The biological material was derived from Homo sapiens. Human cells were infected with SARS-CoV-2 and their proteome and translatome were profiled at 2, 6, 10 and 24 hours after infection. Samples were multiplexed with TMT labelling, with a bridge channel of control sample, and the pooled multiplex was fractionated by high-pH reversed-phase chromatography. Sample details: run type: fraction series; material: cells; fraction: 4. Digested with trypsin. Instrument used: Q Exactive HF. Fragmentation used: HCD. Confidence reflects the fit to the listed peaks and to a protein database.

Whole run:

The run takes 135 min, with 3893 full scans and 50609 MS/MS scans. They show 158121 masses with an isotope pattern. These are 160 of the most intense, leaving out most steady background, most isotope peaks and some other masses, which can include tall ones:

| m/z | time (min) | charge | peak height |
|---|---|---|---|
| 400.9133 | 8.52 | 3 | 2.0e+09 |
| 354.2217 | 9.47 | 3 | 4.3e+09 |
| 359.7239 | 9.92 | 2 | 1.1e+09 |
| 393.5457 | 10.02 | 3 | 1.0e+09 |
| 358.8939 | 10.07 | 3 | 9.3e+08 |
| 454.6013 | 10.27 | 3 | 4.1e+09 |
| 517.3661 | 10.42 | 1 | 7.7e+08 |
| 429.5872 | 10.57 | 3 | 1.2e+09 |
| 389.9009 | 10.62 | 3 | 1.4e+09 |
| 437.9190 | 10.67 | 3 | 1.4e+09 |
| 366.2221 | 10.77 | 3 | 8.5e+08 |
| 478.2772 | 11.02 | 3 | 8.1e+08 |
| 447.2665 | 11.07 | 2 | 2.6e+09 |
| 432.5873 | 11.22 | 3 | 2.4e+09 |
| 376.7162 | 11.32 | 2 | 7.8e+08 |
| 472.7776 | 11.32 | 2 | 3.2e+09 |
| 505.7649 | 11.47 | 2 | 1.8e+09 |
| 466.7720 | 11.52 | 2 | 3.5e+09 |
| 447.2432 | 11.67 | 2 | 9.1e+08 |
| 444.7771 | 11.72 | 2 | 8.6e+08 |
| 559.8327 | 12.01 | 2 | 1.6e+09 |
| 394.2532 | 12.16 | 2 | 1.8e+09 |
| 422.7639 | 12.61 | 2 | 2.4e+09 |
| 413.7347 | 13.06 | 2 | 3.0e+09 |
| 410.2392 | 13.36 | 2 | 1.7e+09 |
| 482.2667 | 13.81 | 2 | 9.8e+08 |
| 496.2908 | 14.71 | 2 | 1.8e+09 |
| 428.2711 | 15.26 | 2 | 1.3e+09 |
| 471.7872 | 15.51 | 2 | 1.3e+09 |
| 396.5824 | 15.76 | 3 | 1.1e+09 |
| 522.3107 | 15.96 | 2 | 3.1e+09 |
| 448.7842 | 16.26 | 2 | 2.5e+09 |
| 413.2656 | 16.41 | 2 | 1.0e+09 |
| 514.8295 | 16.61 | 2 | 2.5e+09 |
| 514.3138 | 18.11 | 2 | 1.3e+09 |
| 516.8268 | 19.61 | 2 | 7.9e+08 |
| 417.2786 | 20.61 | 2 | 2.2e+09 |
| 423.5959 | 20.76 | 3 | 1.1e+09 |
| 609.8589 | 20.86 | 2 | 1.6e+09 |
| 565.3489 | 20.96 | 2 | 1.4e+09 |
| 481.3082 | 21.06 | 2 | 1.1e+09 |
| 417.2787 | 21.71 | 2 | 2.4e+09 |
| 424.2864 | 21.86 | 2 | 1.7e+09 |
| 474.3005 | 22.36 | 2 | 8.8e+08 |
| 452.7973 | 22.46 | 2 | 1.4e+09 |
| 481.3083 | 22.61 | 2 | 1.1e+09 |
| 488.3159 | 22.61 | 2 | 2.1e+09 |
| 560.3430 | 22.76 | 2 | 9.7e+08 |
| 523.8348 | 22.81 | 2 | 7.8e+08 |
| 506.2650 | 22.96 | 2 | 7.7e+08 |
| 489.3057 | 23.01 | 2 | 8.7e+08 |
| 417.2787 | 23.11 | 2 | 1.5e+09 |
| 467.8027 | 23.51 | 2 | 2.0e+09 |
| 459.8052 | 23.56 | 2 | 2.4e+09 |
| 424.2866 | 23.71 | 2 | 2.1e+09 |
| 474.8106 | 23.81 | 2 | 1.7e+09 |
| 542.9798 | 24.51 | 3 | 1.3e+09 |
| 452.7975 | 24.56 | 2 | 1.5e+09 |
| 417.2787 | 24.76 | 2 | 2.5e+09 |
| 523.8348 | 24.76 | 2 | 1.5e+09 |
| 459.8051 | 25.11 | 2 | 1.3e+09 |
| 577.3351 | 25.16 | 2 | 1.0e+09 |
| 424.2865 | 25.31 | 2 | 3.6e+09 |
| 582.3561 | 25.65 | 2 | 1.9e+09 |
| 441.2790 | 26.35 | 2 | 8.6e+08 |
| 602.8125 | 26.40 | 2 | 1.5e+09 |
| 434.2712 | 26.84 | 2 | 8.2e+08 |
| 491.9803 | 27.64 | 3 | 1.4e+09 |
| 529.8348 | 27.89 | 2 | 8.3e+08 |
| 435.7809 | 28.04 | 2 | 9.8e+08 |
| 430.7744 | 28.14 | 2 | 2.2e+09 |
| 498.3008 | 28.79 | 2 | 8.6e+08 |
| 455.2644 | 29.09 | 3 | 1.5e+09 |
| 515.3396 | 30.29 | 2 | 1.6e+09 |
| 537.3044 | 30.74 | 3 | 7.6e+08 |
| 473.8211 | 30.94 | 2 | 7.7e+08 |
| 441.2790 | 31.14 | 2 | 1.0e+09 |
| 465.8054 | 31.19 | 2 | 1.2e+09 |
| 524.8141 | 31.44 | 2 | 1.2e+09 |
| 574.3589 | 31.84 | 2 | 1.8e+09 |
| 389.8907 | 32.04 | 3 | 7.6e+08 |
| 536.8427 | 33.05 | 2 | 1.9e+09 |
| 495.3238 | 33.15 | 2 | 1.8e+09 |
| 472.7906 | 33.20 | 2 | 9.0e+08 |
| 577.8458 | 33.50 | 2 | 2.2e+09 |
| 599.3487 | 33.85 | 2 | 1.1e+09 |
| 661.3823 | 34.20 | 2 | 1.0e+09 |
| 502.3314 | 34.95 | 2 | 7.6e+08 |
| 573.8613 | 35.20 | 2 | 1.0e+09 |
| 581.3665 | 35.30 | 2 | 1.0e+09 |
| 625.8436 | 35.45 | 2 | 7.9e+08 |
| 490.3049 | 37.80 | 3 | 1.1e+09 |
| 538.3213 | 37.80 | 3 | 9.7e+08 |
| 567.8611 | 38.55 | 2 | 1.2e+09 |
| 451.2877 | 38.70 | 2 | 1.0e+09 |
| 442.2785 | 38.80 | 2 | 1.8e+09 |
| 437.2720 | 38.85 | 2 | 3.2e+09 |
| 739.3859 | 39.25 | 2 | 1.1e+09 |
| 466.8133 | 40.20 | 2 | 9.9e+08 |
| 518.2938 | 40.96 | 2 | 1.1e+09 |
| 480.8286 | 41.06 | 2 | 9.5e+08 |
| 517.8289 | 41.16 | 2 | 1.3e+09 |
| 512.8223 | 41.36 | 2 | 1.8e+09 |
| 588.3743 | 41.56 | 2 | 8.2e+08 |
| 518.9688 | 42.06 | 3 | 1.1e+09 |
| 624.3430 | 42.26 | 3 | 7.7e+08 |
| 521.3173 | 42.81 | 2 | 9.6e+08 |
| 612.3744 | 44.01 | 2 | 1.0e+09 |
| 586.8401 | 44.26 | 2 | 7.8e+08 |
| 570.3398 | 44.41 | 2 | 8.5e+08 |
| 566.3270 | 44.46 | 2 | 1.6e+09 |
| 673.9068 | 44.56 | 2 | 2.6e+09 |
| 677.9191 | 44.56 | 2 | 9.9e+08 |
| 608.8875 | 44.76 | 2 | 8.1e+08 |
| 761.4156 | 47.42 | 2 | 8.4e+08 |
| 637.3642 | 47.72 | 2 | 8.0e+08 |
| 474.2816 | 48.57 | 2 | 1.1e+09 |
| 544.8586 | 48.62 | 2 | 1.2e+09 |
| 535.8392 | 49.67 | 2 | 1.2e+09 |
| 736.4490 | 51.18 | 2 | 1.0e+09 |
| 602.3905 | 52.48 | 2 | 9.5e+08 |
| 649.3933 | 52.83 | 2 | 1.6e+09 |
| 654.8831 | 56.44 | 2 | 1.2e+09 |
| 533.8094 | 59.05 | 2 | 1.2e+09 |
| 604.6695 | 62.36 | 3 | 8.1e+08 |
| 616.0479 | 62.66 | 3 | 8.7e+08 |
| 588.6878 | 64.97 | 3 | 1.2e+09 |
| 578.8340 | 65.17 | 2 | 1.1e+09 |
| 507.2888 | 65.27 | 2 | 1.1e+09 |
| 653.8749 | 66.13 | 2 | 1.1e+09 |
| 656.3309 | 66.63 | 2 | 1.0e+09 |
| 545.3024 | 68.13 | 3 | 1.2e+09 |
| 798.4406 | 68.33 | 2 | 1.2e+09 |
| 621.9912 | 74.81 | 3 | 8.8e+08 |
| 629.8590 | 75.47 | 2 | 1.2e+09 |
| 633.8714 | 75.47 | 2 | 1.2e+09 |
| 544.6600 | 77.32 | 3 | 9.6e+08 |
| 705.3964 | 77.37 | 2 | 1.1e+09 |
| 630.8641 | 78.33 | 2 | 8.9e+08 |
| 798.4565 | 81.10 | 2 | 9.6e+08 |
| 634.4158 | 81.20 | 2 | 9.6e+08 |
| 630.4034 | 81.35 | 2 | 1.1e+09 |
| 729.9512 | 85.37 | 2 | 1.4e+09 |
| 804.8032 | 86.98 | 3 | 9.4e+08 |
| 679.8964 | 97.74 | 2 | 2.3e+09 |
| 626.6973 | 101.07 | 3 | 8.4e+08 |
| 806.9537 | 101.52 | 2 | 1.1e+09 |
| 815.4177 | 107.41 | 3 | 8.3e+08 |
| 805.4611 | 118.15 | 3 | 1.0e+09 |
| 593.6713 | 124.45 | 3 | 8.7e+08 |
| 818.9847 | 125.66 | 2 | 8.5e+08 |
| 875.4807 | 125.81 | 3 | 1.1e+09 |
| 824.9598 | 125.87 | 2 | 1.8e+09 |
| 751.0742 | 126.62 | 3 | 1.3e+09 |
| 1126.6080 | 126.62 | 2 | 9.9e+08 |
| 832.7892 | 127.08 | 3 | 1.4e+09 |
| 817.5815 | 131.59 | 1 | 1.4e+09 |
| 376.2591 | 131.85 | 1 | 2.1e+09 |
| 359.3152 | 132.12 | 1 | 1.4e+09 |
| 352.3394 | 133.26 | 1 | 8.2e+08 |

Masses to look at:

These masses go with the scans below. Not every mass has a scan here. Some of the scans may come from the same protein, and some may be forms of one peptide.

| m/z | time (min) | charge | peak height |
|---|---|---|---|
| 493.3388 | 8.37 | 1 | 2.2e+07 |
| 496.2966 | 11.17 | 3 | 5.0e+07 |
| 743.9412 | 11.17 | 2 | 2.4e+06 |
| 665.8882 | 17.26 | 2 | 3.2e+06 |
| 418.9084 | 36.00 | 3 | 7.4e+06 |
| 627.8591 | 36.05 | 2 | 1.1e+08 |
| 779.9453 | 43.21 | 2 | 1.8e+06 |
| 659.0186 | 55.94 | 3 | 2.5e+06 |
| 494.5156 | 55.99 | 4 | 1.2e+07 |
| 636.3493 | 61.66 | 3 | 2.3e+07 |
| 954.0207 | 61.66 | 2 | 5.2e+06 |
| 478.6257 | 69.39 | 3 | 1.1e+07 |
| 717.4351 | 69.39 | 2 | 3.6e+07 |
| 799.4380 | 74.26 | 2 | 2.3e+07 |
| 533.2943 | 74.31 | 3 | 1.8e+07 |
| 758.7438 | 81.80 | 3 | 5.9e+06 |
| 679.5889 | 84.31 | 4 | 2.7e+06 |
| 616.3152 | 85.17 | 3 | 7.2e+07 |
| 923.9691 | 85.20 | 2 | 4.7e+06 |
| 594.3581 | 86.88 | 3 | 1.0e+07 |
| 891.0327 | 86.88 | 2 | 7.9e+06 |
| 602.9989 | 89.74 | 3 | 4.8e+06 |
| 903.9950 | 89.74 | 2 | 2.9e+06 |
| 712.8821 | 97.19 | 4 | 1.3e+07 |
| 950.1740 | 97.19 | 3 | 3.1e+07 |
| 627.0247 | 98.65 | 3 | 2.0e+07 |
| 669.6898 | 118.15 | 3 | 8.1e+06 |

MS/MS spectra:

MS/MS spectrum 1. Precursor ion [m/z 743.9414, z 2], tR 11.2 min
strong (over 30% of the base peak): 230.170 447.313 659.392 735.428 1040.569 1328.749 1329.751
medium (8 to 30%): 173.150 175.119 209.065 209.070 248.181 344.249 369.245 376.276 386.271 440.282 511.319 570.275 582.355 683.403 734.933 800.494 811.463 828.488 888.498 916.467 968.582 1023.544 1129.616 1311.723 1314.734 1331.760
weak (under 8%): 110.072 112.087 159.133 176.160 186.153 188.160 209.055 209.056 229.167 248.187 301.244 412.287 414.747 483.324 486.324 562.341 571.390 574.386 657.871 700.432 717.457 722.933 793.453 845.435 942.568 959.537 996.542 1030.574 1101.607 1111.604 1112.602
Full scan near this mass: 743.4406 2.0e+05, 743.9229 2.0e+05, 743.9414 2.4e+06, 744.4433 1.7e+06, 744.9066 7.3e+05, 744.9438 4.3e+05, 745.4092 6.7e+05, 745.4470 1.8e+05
Proposed sequence: [TMT6plex]-RAAATQPDAK[TMT6plex], probability 99%
From: Staphylococcal nuclease domain-containing protein 1 (SND1, Q7KZF4)
Marked peaks:
mz,ion
112.087,immonium R-NH3
230.170,whole tag
376.276,y1
386.271,b1
414.747,b6++
440.282,b2-NH3
447.313,y2
511.319,b3-NH3
562.341,y3
582.355,b4-NH3
659.392,y4
683.403,b5-NH3
700.432,b5
734.933,precursor-H2O++
735.428,precursor-NH3++
800.494,a6
811.463,b6-NH3
828.488,b6
888.498,y6
959.537,y7
1023.544,b8-NH3
1030.574,y8
1040.569,b8
1101.607,y9
1111.604,b9
1112.602,b9 13C

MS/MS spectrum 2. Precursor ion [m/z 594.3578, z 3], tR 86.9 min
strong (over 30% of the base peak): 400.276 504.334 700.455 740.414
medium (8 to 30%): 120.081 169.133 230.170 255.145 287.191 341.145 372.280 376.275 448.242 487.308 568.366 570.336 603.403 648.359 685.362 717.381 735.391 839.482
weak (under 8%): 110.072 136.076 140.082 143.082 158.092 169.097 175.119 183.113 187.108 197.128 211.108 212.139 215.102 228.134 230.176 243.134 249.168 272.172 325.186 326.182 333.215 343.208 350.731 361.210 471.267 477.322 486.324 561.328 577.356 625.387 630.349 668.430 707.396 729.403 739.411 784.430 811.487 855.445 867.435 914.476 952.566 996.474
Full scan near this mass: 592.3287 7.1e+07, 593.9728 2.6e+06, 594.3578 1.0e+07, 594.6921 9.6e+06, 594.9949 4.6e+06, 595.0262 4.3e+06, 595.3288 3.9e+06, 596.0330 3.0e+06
Proposed sequence: [TMT6plex]-GLPAGDVLEPVQK[TMT6plex], probability 99%
From: Polypeptide N-acetylgalactosaminyltransferase 1 (GALNT1, Q10472)
Marked peaks:
mz,ion
169.097,internal PA
169.133,internal PV-CO
187.108,internal DV-CO
197.128,internal PV
215.102,internal DV
228.134,internal VQ
230.170,whole tag
243.134,internal LE
287.191,b1
325.186,internal PVQ
341.145,internal PAGD
350.731,y4++
372.280,a2
376.275,y1
400.276,b2
486.324,y2-H2O
487.308,y2-NH3
504.334,y2
568.366,b4
603.403,y3
625.387,b5
700.455,y4
740.414,b6
811.487,y5-H2O
839.482,b7
952.566,b8

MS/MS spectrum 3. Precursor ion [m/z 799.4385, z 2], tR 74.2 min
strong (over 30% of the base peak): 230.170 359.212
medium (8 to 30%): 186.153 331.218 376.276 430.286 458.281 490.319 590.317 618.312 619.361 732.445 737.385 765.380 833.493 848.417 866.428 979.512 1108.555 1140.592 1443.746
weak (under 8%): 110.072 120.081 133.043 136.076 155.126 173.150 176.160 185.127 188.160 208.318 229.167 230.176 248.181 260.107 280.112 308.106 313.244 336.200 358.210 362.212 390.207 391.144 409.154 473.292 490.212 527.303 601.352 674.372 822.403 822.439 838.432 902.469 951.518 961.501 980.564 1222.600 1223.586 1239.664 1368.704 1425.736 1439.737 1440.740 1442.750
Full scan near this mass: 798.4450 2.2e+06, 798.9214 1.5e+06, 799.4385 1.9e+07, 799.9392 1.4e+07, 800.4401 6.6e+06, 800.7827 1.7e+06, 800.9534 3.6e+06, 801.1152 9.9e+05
Proposed sequence: [TMT6plex]-EVC[Carbamidomethyl]FTIENK[TMT6plex], probability 99%
From: Staphylococcal nuclease domain-containing protein 1 (SND1, Q7KZF4)
Marked peaks:
mz,ion
120.081,immonium F
133.043,immonium C(cam)
230.170,whole tag
260.107,internal VC[Carbamidomethyl]
280.112,internal C[Carbamidomethyl]F-CO
308.106,internal C[Carbamidomethyl]F
331.218,a1
358.210,y4-NH3++
359.212,b1
376.276,y1
391.144,internal C[Carbamidomethyl]FT-H2O
409.154,internal C[Carbamidomethyl]FT
430.286,a2
458.281,b2
473.292,y2-NH3
490.319,y2
590.317,a3
601.352,y3-H2O
618.312,b3
619.361,y3
732.445,y4
737.385,a4
765.380,b4
833.493,y5
838.432,a5
848.417,b5-H2O
866.428,b5
951.518,a6
961.501,b6-H2O
979.512,b6
980.564,y6
1108.555,b7
1140.592,y7
1222.600,b8
1239.664,y8

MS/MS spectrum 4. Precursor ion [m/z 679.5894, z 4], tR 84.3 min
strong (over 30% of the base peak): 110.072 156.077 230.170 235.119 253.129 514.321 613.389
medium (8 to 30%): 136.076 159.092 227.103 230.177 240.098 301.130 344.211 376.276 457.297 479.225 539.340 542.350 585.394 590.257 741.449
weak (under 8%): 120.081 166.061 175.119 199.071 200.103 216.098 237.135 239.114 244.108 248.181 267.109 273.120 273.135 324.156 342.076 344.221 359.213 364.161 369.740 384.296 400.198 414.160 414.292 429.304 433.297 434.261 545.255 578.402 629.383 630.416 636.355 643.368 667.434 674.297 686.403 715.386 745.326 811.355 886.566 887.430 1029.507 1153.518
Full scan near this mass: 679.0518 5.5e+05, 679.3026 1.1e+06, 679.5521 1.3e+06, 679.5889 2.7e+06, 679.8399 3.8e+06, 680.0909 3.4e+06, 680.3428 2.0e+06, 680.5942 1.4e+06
Proposed sequence: [TMT6plex]-NLGVQQSQGWVHYMIHEPEPH, probability 90%
From: Cyclin-dependent kinases regulatory subunit 1 (CKS1B, P61024)
Marked peaks:
mz,ion
110.072,immonium H
136.076,immonium Y
156.077,y1
159.092,immonium W
216.098,internal QS
227.103,internal EP
230.170,whole tag
235.119,y2-H2O
237.135,internal VH
239.114,internal HE-CO
244.108,internal GW
253.129,y2
267.109,internal HE
273.120,internal SQG
273.135,internal HY-CO
301.130,internal HY
324.156,internal PEP
344.211,b1
364.161,y3-H2O
400.198,internal VHY
429.304,a2
457.297,b2
479.225,y4
514.321,b3
545.255,internal HYMI
585.394,a4
590.257,y5-H2O
613.389,b4
741.449,b5
745.326,y6

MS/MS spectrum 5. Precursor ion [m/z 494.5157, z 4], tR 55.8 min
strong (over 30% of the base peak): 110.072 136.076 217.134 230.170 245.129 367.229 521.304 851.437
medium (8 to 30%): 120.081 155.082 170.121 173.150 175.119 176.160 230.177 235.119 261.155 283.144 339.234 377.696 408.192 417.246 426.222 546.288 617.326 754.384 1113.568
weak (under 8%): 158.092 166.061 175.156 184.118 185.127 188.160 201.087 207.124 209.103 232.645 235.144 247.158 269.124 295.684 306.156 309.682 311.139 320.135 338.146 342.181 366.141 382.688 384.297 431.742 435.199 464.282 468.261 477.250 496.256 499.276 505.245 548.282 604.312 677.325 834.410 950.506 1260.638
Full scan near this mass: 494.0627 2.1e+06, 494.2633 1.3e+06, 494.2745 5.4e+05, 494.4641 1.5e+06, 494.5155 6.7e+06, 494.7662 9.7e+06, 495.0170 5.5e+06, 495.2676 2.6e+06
Proposed sequence: [TMT6plex]-HPGPPFYVPHAEIER, probability 99%
From: Thiopurine S-methyltransferase (TPMT, P51580)
Marked peaks:
mz,ion
110.072,immonium H
120.081,immonium F
136.076,immonium Y
155.082,internal PG
158.092,y1-NH3
175.119,y1
184.118,b1++
201.087,internal AE
207.124,internal PH-CO
209.103,internal HA
217.134,internal PF-CO
230.170,whole tag
232.645,b2++
235.119,internal PH
245.129,internal PF
261.155,b3++
283.144,internal FY-CO
306.156,internal PHA
309.682,b4++
311.139,internal FY
320.135,internal HAE-H2O
338.146,internal HAE
339.234,a1
342.181,internal PPF
367.229,b1
377.696,y6++
408.192,internal PFY
417.246,y3
426.222,y7++
431.742,b6++
435.199,internal PHAE
464.282,b2
496.256,internal PGPPF
505.245,internal PPFY
521.304,b3
546.288,y4
548.282,y9-H2O++
604.312,internal PPFYV
617.326,y5
677.325,internal PHAEIE
754.384,y6
834.410,y7-NH3
851.437,y7
950.506,y8
1113.568,y9
1260.638,y10

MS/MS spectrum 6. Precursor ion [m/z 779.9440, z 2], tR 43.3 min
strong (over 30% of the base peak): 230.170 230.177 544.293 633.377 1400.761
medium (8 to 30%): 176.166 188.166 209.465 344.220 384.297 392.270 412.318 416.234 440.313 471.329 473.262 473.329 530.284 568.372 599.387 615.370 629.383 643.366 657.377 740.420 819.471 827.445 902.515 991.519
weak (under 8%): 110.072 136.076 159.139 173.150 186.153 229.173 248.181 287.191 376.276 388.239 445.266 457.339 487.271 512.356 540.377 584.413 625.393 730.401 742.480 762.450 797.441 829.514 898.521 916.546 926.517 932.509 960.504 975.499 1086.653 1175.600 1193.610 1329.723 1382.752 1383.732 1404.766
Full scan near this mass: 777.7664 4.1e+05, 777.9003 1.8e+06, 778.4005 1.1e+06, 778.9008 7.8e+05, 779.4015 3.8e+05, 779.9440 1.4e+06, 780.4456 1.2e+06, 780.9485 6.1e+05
Proposed sequence: unassigned

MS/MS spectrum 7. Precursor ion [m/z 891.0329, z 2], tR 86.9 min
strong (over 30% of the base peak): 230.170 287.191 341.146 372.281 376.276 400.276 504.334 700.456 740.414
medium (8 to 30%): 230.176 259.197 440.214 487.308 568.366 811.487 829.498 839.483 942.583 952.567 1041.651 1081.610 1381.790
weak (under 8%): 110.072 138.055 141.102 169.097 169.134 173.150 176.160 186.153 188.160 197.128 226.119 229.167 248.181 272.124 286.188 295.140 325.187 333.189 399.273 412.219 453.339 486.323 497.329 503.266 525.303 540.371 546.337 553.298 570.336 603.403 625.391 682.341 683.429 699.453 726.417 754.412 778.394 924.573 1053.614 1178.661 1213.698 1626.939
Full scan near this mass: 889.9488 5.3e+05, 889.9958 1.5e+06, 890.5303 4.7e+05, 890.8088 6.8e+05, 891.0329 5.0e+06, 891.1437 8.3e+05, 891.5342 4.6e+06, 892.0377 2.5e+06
Same neutral mass as scan 2, in a different charge state and at about the same time. Recurring here: scan 2's b5, b6, b7, b8, y1, y2, y3 and y4.
Proposed sequence: [TMT6plex]-GLPAGDVLEPVQK[TMT6plex], probability 99%
From: Polypeptide N-acetylgalactosaminyltransferase 1 (GALNT1, Q10472)
Marked peaks:
mz,ion
141.102,internal PA-CO
169.097,internal PA
169.134,internal PV-CO
197.128,internal PV
226.119,internal PAG
230.170,whole tag
259.197,a1
272.124,internal GDV
287.191,b1
325.187,internal PVQ
341.146,internal PAGD
372.281,a2
376.276,y1
400.276,b2
440.214,internal PAGDV
486.323,y2-H2O
487.308,y2-NH3
497.329,b3
504.334,y2
540.371,a4
553.298,internal PAGDVL
568.366,b4
603.403,y3
625.391,b5
683.429,y4-NH3
700.456,y4
740.414,b6
811.487,y5-H2O
829.498,y5
839.483,b7
924.573,y6-H2O
942.583,y6
952.567,b8
1041.651,y7
1053.614,a9
1081.610,b9
1178.661,b10
1213.698,y9
1381.790,y11

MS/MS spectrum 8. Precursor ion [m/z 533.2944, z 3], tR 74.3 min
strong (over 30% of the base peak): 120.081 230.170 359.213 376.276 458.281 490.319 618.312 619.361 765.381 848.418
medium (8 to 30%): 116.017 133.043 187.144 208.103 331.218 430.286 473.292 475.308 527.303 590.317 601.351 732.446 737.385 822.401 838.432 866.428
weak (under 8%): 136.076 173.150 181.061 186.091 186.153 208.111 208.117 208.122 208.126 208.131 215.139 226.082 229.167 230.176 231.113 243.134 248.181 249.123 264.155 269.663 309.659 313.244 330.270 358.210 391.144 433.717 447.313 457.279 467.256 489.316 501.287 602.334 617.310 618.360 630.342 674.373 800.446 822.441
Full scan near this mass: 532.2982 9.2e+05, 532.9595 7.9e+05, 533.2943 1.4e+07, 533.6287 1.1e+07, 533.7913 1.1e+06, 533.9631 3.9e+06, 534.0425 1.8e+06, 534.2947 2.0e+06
The same neutral mass as scan 3, in a different charge state and at about the same time. Recurring here: scan 3's b2, b3, b4, b5, y1, y2, y3 and y4.
Proposed sequence: [TMT6plex]-EVC[Carbamidomethyl]FTIENK[TMT6plex], probability 99%
From: Staphylococcal nuclease domain-containing protein 1 (SND1, Q7KZF4)
Marked peaks:
mz,ion
120.081,immonium F
133.043,immonium C(cam)
187.144,internal TI-CO
215.139,internal TI
230.170,whole tag
231.113,internal FT-H2O
243.134,internal IE
249.123,internal FT
331.218,a1
358.210,y4-NH3++
359.213,b1
376.276,y1
430.286,a2
458.281,b2
473.292,y2-NH3
490.319,y2
590.317,a3
601.351,y3-H2O
602.334,y3-NH3
618.312,b3
619.361,y3
732.446,y4
737.385,a4
765.381,b4
838.432,a5
848.418,b5-H2O
866.428,b5

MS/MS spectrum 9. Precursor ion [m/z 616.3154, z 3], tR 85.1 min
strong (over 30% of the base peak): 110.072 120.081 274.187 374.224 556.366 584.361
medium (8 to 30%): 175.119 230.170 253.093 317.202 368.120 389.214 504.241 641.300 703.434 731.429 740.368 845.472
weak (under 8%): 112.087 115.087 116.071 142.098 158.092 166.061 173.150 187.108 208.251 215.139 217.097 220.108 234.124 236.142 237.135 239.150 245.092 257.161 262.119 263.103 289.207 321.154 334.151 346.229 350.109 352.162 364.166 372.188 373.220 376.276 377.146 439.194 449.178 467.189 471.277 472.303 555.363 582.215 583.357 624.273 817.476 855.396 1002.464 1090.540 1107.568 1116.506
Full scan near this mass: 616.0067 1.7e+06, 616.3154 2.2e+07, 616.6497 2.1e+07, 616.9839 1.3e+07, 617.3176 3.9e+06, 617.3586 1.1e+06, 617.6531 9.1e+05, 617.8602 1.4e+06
Proposed sequence: [TMT6plex]-SGPLFNFDVHDDVR, probability 99%
From: Protein FAM50A (FAM50A, Q14320)
Marked peaks:
mz,ion
110.072,immonium H
112.087,immonium R-NH3
120.081,immonium F
158.092,y1-NH3
175.119,y1
230.170,whole tag
234.124,internal FN-CO
237.135,internal VH
253.093,internal HD
257.161,y2-NH3
262.119,internal FN
263.103,internal FD
274.187,y2
289.207,a1
317.202,b1
321.154,y5++
346.229,a2
352.162,internal DVH
368.120,internal HDD
372.188,y3-NH3
374.224,b2
377.146,internal NFD
389.214,y3
467.189,internal DVHD
471.277,b3
504.241,y4
556.366,a4
584.361,b4
624.273,y5-NH3
641.300,y5
703.434,a5
731.429,b5
740.368,y6
817.476,a6
845.472,b6
855.396,y7
1002.464,y8
1090.540,b8-NH3
1107.568,b8
1116.506,y9

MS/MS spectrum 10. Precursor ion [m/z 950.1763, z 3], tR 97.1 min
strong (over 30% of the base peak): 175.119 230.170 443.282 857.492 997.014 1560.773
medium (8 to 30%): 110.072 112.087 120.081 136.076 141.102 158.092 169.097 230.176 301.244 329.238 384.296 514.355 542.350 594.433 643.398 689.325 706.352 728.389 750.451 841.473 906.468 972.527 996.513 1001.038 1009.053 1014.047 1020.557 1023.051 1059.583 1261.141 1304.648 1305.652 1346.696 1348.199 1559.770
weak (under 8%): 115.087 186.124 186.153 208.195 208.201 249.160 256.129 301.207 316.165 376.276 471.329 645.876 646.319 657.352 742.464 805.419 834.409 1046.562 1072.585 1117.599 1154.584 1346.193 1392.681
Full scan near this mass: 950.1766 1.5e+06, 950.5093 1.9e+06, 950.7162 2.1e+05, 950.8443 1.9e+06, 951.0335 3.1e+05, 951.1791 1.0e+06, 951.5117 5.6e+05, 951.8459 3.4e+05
Proposed sequence: [TMT6plex]-VNVTVDYIRPASPATETVPAFSER, probability 99%
From: Staphylococcal nuclease domain-containing protein 1 (SND1, Q7KZF4)
Marked peaks:
mz,ion
112.087,immonium R-NH3
120.081,immonium F
136.076,immonium Y
141.102,internal PA-CO
158.092,y1-NH3
169.097,internal PA
175.119,y1
230.170,whole tag
256.129,internal PAS
301.244,a1
316.165,internal PAF
329.238,b1
443.282,b2
514.355,a3
542.350,b3
643.398,b4
689.325,y6-NH3
706.352,y6
742.464,b5
805.419,y7
857.492,b6
906.468,y8
996.513,y18++
1020.557,b7
1304.648,y12
1305.652,y12 13C
1559.770,y15
1560.773,y15 13C
Another precursor seems to contribute: [TMT6plex]-AANNGALPPDLSYIVR/2 at m/z 950.53, with b5 657.352, b6 728.389, y6 750.451, b7 841.473, y9 1059.583

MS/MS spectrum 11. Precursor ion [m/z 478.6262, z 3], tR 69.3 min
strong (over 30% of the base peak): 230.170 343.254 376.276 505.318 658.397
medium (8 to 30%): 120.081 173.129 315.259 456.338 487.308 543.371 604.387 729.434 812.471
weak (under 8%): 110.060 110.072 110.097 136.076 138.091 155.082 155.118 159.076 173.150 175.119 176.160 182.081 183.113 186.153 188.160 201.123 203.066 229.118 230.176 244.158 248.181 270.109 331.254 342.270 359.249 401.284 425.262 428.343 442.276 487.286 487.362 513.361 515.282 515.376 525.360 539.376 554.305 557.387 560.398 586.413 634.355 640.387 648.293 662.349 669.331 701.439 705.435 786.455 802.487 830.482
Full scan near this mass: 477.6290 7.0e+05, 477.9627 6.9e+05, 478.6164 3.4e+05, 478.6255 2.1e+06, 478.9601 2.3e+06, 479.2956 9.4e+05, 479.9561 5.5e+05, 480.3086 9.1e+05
Proposed sequence: [TMT6plex]-LLSDATVEK[TMT6plex], probability 99%
From: Protein FAM50A (FAM50A, Q14320)
Marked peaks:
mz,ion
173.129,internal LS-CO
183.113,internal LS-H2O
201.123,internal LS
203.066,internal SD
229.118,internal VE
230.170,whole tag
244.158,y2-H2O++
315.259,a1
343.254,b1
359.249,y1-NH3
376.276,y1
428.343,a2
456.338,b2
487.308,y2-H2O
505.318,y2
515.376,a3
525.360,b3-H2O
543.371,b3
604.387,y3
640.387,b4-H2O
658.397,b4
701.439,a5
705.435,y4
729.434,b5
802.487,a6
812.471,b6-H2O
830.482,b6

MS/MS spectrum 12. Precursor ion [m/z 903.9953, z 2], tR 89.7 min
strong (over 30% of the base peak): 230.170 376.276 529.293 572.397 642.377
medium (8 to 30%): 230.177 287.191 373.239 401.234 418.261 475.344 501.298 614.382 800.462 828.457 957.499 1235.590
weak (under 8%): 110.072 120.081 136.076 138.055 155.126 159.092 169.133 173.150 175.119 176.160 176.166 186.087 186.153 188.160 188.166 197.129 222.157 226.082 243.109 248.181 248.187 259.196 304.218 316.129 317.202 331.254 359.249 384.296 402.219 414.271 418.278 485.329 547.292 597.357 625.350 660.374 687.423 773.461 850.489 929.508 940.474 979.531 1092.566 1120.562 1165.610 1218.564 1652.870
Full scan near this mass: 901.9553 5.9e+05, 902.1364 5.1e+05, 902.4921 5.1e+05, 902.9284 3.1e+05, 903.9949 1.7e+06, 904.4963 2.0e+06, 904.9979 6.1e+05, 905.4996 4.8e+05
Proposed sequence: [TMT6plex]-GNQLWEYDPVK[TMT6plex], probability 99%
From: Polypeptide N-acetylgalactosaminyltransferase 1 (GALNT1, Q10472)
Marked peaks:
mz,ion
136.076,immonium Y
159.092,immonium W
169.133,internal PV-CO
197.129,internal PV
230.170,whole tag
243.109,internal NQ
259.196,a1
287.191,b1
316.129,internal WE
359.249,y1-NH3
373.239,a2
376.276,y1
401.234,b2
475.344,y2
501.298,a3
529.293,b3
572.397,y3
614.382,a4
625.350,b4-NH3
642.377,b4
687.423,y4
800.462,a5
828.457,b5
850.489,y5
929.508,a6
940.474,b6-NH3
957.499,b6
979.531,y6
1092.566,a7
1120.562,b7
1165.610,y7
1218.564,b8-NH3
1235.590,b8

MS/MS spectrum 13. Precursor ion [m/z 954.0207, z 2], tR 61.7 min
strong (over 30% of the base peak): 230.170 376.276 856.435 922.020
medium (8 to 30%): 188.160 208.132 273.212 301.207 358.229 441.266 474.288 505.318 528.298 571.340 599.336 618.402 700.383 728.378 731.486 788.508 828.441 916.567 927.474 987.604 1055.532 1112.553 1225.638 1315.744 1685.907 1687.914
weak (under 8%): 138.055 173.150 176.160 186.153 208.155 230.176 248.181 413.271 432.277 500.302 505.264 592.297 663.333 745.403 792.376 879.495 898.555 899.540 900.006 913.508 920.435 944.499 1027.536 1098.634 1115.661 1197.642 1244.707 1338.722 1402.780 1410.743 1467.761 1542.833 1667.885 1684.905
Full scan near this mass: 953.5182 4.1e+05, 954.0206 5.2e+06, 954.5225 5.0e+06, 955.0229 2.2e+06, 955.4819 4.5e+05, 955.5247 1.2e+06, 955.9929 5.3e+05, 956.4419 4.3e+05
Proposed sequence: [TMT6plex]-AGM[Oxidation]SAEQAQGLLEK[TMT6plex], probability 99%
From: Glutathione S-transferase kappa 1 (GSTK1, Q9Y2Q3)
Marked peaks:
mz,ion
230.170,whole tag
273.212,a1
301.207,b1
358.229,b2
376.276,y1
441.266,b3-CH4SO
505.264,b3
505.318,y2
528.298,b4-CH4SO
592.297,b4
599.336,b5-CH4SO
618.402,y3
663.333,b5
728.378,b6-CH4SO
731.486,y4
788.508,y5
792.376,b6
856.435,b7-CH4SO
898.555,y6-H2O
899.540,y6-NH3
916.567,y6
920.435,b7
922.020,precursor-CH4SO++
927.474,b8-CH4SO
987.604,y7
1055.532,b9-CH4SO
1098.634,y8-NH3
1112.553,b10-CH4SO
1115.661,y8
1225.638,b11-CH4SO
1244.707,y9
1315.744,y10
1338.722,b12-CH4SO
1402.780,y11
1467.761,b13-CH4SO
1542.833,y13-CH4SO

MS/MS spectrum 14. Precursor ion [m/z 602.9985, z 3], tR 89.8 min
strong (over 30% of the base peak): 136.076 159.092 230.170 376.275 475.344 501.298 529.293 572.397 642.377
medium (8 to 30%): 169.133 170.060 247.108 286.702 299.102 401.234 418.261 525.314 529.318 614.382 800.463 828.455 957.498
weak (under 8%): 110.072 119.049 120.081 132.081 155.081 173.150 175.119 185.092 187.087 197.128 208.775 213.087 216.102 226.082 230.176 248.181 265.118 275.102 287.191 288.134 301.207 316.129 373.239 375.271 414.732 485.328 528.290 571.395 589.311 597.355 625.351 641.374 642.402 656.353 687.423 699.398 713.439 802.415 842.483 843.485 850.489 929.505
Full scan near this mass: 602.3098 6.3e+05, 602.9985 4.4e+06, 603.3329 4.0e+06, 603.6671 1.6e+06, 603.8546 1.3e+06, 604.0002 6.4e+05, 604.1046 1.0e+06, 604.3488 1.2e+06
The same neutral mass as scan 12, at another charge and at about the same time. Shared peaks include scan 12's b4, b5, b6, y1, y2, y3, y4 and y5.
Proposed sequence: [TMT6plex]-GNQLWEYDPVK[TMT6plex], probability 99%
From: Polypeptide N-acetylgalactosaminyltransferase 1 (GALNT1, Q10472)
Marked peaks:
mz,ion
136.076,immonium Y
159.092,immonium W
169.133,internal PV-CO
185.092,internal DP-CO
197.128,internal PV
213.087,internal DP
230.170,whole tag
286.702,y3++
287.191,b1
288.134,internal WE-CO
316.129,internal WE
373.239,a2
376.275,y1
401.234,b2
475.344,y2
501.298,a3
529.293,b3
572.397,y3
614.382,a4
625.351,b4-NH3
642.377,b4
687.423,y4
800.463,a5
828.455,b5
850.489,y5
929.505,a6
957.498,b6

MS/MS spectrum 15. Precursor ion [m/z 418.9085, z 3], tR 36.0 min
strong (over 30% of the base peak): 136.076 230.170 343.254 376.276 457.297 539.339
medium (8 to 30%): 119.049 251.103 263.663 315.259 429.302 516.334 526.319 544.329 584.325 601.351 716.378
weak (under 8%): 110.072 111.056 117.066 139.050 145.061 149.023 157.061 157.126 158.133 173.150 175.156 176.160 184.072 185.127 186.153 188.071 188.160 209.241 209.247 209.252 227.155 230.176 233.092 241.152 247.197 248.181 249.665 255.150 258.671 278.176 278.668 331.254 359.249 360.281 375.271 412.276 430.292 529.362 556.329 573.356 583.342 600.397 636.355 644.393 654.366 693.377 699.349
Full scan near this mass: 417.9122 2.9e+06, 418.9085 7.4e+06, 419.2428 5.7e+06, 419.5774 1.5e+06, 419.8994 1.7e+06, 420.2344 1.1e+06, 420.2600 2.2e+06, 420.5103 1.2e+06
Proposed sequence: [TMT6plex]-LNSGDYK[TMT6plex], probability 99%
From: Staphylococcal nuclease domain-containing protein 1 (SND1, Q7KZF4)
Marked peaks:
mz,ion
117.066,internal SG-CO
136.076,immonium Y
145.061,internal SG
230.170,whole tag
315.259,a1
343.254,b1
359.249,y1-NH3
376.276,y1
429.302,a2
457.297,b2
516.334,a3
526.319,b3-H2O
539.339,y2
544.329,b3
573.356,a4
583.342,b4-H2O
584.325,b4-NH3
601.351,b4
636.355,y3-H2O
654.366,y3
693.377,y4-H2O
699.349,b5-NH3
716.378,b5

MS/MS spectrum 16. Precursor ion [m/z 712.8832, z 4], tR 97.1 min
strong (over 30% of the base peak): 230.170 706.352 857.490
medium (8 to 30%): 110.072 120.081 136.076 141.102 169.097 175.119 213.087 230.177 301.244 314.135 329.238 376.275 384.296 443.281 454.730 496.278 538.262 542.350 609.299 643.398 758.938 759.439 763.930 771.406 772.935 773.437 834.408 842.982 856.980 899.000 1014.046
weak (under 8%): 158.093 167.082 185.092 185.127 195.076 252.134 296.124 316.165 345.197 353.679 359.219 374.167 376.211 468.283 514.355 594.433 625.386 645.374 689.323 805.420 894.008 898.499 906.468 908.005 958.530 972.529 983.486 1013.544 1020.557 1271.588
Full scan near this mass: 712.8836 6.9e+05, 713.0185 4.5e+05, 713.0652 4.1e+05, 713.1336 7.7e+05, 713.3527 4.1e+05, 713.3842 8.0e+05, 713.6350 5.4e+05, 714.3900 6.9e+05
Same neutral mass as scan 10, in a different charge state and at about the same time. The peaks in common include scan 10's b3, b4, b6, b7, y1, y6, y7 and y8.
Proposed sequence: [TMT6plex]-VNVTVDYIRPASPATETVPAFSER, probability 99%
From: Staphylococcal nuclease domain-containing protein 1 (SND1, Q7KZF4)
Marked peaks:
mz,ion
120.081,immonium F
136.076,immonium Y
141.102,internal PA-CO
158.093,y1-NH3
167.082,internal SP-H2O
169.097,internal PA
175.119,y1
185.092,internal SP
230.170,whole tag
301.244,a1
316.165,internal PAF
329.238,b1
353.679,y6++
374.167,y3-NH3
443.281,b2
514.355,a3
538.262,y4
542.350,b3
609.299,y5
625.386,b4-H2O
643.398,b4
645.374,b9++
689.323,y6-NH3
706.352,y6
763.930,b12-H2O++
772.935,b12++
773.437,b12++ 13C
805.420,y7
856.980,b14++
857.490,b6
898.499,b15-H2O++
899.000,b15-H2O++ 13C
906.468,y8
1013.544,b17-H2O++
1014.046,b17-H2O++ 13C
1020.557,b7

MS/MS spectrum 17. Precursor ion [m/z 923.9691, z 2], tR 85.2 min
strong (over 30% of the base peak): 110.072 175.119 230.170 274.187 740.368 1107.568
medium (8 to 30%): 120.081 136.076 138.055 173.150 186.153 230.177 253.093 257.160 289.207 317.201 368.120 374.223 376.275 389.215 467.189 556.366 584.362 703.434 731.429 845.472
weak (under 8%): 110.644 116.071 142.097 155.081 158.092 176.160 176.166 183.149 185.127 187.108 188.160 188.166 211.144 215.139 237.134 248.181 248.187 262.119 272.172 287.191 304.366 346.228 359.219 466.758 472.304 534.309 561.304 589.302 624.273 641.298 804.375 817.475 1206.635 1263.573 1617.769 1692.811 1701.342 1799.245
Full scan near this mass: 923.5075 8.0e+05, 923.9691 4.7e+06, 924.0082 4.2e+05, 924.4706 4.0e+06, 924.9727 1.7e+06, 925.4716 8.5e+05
The same neutral mass as scan 9, in a different charge state and at about the same time. Recurring here: scan 9's b5, b6, b8, y1, y2, y3, y5 and y6.
Proposed sequence: [TMT6plex]-SGPLFNFDVHDDVR, probability 99%
From: Protein FAM50A (FAM50A, Q14320)
Marked peaks:
mz,ion
110.072,immonium H
120.081,immonium F
155.081,internal GP
158.092,y1-NH3
175.119,y1
183.149,internal PL-CO
211.144,internal PL
230.170,whole tag
237.134,internal VH
253.093,internal HD
257.160,y2-NH3
262.119,internal FN
274.187,y2
289.207,a1
317.201,b1
346.228,a2
368.120,internal HDD
374.223,b2
389.215,y3
467.189,internal DVHD
556.366,a4
584.362,b4
624.273,y5-NH3
641.298,y5
703.434,a5
731.429,b5
740.368,y6
817.475,a6
845.472,b6
1107.568,b8
1206.635,b9
1263.573,y10

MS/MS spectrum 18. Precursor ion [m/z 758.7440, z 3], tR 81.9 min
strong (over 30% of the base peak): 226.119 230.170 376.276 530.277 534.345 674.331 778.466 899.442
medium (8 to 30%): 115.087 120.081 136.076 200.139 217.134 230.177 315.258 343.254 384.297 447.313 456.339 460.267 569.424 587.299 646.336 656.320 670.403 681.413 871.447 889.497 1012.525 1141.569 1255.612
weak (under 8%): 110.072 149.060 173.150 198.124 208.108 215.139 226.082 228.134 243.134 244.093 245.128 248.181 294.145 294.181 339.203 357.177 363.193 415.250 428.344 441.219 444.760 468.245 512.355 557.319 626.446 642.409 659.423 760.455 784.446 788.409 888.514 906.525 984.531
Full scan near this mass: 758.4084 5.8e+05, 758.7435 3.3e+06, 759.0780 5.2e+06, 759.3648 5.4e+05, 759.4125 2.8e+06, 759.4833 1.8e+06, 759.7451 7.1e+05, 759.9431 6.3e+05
Proposed sequence: [TMT6plex]-GQDGSPQIENIQPFSAK[TMT6plex], probability 99%
From: Signal transducer and activator of transcription 6 (STAT6, P42226)
Marked peaks:
mz,ion
120.081,immonium F
198.124,internal PQ-CO
200.139,internal NI-CO
215.139,internal IE-CO
217.134,internal PF-CO
226.119,internal PQ
228.134,internal NI
230.170,whole tag
243.134,internal IE
244.093,internal QD
245.128,internal PF
339.203,internal PQI
357.177,internal IEN
376.276,y1
415.250,b2
444.760,y6-H2O++
447.313,y2
468.245,internal PQIE
530.277,b3
534.345,y3
587.299,b4
646.336,a5
656.320,b5-H2O
674.331,b5
681.413,y4
760.455,y5-H2O
778.466,y5
871.447,a7
888.514,y6-H2O
889.497,y6-NH3
899.442,b7
906.525,y6
984.531,a8
1012.525,b8
1141.569,b9
1255.612,b10

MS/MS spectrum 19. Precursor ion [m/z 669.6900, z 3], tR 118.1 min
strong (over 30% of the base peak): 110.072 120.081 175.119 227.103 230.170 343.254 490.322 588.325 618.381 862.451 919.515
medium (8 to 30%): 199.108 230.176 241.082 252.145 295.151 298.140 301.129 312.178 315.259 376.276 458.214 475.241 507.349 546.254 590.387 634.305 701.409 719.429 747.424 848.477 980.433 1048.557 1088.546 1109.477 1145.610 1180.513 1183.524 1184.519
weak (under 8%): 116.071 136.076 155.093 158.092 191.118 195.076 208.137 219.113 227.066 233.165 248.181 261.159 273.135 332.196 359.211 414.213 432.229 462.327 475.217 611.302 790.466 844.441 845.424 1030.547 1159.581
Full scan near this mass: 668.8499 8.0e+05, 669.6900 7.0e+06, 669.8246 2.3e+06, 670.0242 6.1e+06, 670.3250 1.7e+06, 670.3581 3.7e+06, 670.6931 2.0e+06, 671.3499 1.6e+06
Proposed sequence: [TMT6plex]-LFQEDPEAFLLYHR, probability 99%
From: Ribosomal RNA-processing protein 8 (RRP8, O43159)
Marked peaks:
mz,ion
110.072,immonium H
120.081,immonium F
136.076,immonium Y
158.092,y1-NH3
175.119,y1
191.118,internal AF-CO
199.108,internal PE-CO
219.113,internal AF
227.103,internal PE
230.170,whole tag
233.165,internal FL-CO
261.159,internal FL
273.135,internal YH-CO
295.151,y2-NH3
298.140,internal PEA
301.129,internal YH
312.178,y2
315.259,a1
332.196,internal AFL
343.254,b1
414.213,internal LYH
458.214,y3-NH3
462.327,a2
475.241,y3
490.322,b2
588.325,y4
590.387,a3
618.381,b3
701.409,y5
719.429,a4
747.424,b4
844.441,b5-H2O
845.424,b5-NH3
848.477,y6
862.451,b5
919.515,y7
1030.547,y8-H2O
1048.557,y8
1088.546,b7
1145.610,y9
1159.581,b8

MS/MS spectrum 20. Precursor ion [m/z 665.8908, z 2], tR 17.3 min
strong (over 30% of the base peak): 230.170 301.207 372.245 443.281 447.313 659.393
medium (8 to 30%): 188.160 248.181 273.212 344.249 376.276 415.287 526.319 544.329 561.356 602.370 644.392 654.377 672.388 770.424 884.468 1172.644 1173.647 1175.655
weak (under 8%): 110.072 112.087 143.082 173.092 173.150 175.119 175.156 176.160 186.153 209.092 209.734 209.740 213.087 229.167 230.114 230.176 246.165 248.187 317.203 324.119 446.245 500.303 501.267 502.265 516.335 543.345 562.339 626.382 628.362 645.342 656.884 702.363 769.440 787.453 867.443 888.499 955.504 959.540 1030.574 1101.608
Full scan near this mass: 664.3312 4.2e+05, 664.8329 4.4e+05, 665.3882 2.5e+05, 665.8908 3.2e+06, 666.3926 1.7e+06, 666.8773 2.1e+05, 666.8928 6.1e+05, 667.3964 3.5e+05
Relative to scan 1, the neutral mass is about 156.10 Da lighter. The peaks in common include that scan's y1, y2, y3, y4, y6, y7 and y8. Shifted by that mass: that scan's b5 to 544.329 (b4 here), b6 to 672.388 (b5 here), b8 to 884.468 (b7 here), b9 to 955.504 (b8 here).
Proposed sequence: [TMT6plex]-AAATQPDAK[TMT6plex], probability 99%
From: Staphylococcal nuclease domain-containing protein 1 (SND1, Q7KZF4)
Marked peaks:
mz,ion
143.082,internal AA
173.092,internal AT
213.087,internal PD
230.114,internal TQ
230.170,whole tag
273.212,a1
301.207,b1
344.249,a2
372.245,b2
376.276,y1
415.287,a3
443.281,b3
447.313,y2
516.335,a4
526.319,b4-H2O
544.329,b4
562.339,y3
644.392,a5
654.377,b5-H2O
656.884,precursor-H2O++
659.393,y4
672.388,b5
769.440,b6
770.424,y5-NH3
787.453,y5
867.443,b7-NH3
884.468,b7
888.499,y6
955.504,b8
959.540,y7
1030.574,y8

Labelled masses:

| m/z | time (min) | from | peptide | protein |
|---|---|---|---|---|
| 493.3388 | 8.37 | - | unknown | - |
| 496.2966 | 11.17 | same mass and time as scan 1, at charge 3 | [TMT6plex]-RAAATQPDAK[TMT6plex] | SND1 |
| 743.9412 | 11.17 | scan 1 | [TMT6plex]-RAAATQPDAK[TMT6plex] | SND1 |
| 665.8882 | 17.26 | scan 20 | [TMT6plex]-AAATQPDAK[TMT6plex] | SND1 |
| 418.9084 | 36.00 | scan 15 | [TMT6plex]-LNSGDYK[TMT6plex] | SND1 |
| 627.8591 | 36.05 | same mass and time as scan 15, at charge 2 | [TMT6plex]-LNSGDYK[TMT6plex] | SND1 |
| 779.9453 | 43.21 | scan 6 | unknown | - |
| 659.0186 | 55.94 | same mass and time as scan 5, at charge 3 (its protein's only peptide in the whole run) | [TMT6plex]-HPGPPFYVPHAEIER | TPMT (rests on one peptide) |
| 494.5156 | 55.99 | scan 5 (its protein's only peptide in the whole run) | [TMT6plex]-HPGPPFYVPHAEIER | TPMT (rests on one peptide) |
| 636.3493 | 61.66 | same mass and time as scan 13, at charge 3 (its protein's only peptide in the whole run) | [TMT6plex]-AGM[Oxidation]SAEQAQGLLEK[TMT6plex] | GSTK1 (rests on one peptide) |
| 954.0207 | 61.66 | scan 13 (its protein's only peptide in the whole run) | [TMT6plex]-AGM[Oxidation]SAEQAQGLLEK[TMT6plex] | GSTK1 (rests on one peptide) |
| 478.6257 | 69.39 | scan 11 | [TMT6plex]-LLSDATVEK[TMT6plex] | FAM50A |
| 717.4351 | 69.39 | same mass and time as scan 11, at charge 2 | [TMT6plex]-LLSDATVEK[TMT6plex] | FAM50A |
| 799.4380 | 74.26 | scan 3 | [TMT6plex]-EVC[Carbamidomethyl]FTIENK[TMT6plex] | SND1 |
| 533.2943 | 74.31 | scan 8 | [TMT6plex]-EVC[Carbamidomethyl]FTIENK[TMT6plex] | SND1 |
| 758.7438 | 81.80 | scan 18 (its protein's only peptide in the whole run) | [TMT6plex]-GQDGSPQIENIQPFSAK[TMT6plex] | STAT6 (rests on one peptide) |
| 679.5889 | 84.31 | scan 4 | [TMT6plex]-NLGVQQSQGWVHYMIHEPEPH | CKS1B |
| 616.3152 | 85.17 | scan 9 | [TMT6plex]-SGPLFNFDVHDDVR | FAM50A |
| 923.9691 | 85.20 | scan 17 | [TMT6plex]-SGPLFNFDVHDDVR | FAM50A |
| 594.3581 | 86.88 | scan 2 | [TMT6plex]-GLPAGDVLEPVQK[TMT6plex] | GALNT1 |
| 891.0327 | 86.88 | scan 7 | [TMT6plex]-GLPAGDVLEPVQK[TMT6plex] | GALNT1 |
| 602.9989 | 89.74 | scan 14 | [TMT6plex]-GNQLWEYDPVK[TMT6plex] | GALNT1 |
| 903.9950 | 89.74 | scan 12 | [TMT6plex]-GNQLWEYDPVK[TMT6plex] | GALNT1 |
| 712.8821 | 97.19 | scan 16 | [TMT6plex]-VNVTVDYIRPASPATETVPAFSER | SND1 |
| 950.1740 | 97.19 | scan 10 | [TMT6plex]-VNVTVDYIRPASPATETVPAFSER | SND1 |
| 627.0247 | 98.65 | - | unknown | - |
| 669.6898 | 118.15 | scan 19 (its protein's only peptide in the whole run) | [TMT6plex]-LFQEDPEAFLLYHR | RRP8 (rests on one peptide) |

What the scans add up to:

- Scans 1, 3, 8, 10, 15, 16 and 20: 5 peptides of Staphylococcal nuclease domain-containing protein 1 (SND1, Q7KZF4). These scans cover residues 62-71, 94-102, 360-366 and 415-438 of its 910 residues.
- Scans 2, 7, 12 and 14: 2 peptides of Polypeptide N-acetylgalactosaminyltransferase 1 (GALNT1, Q10472). These scans cover residues 41-53 and 502-512 of its 559 residues.
- Scans 9, 11 and 17: 2 peptides of Protein FAM50A (FAM50A, Q14320). These scans cover residues 276-298 of its 339 residues.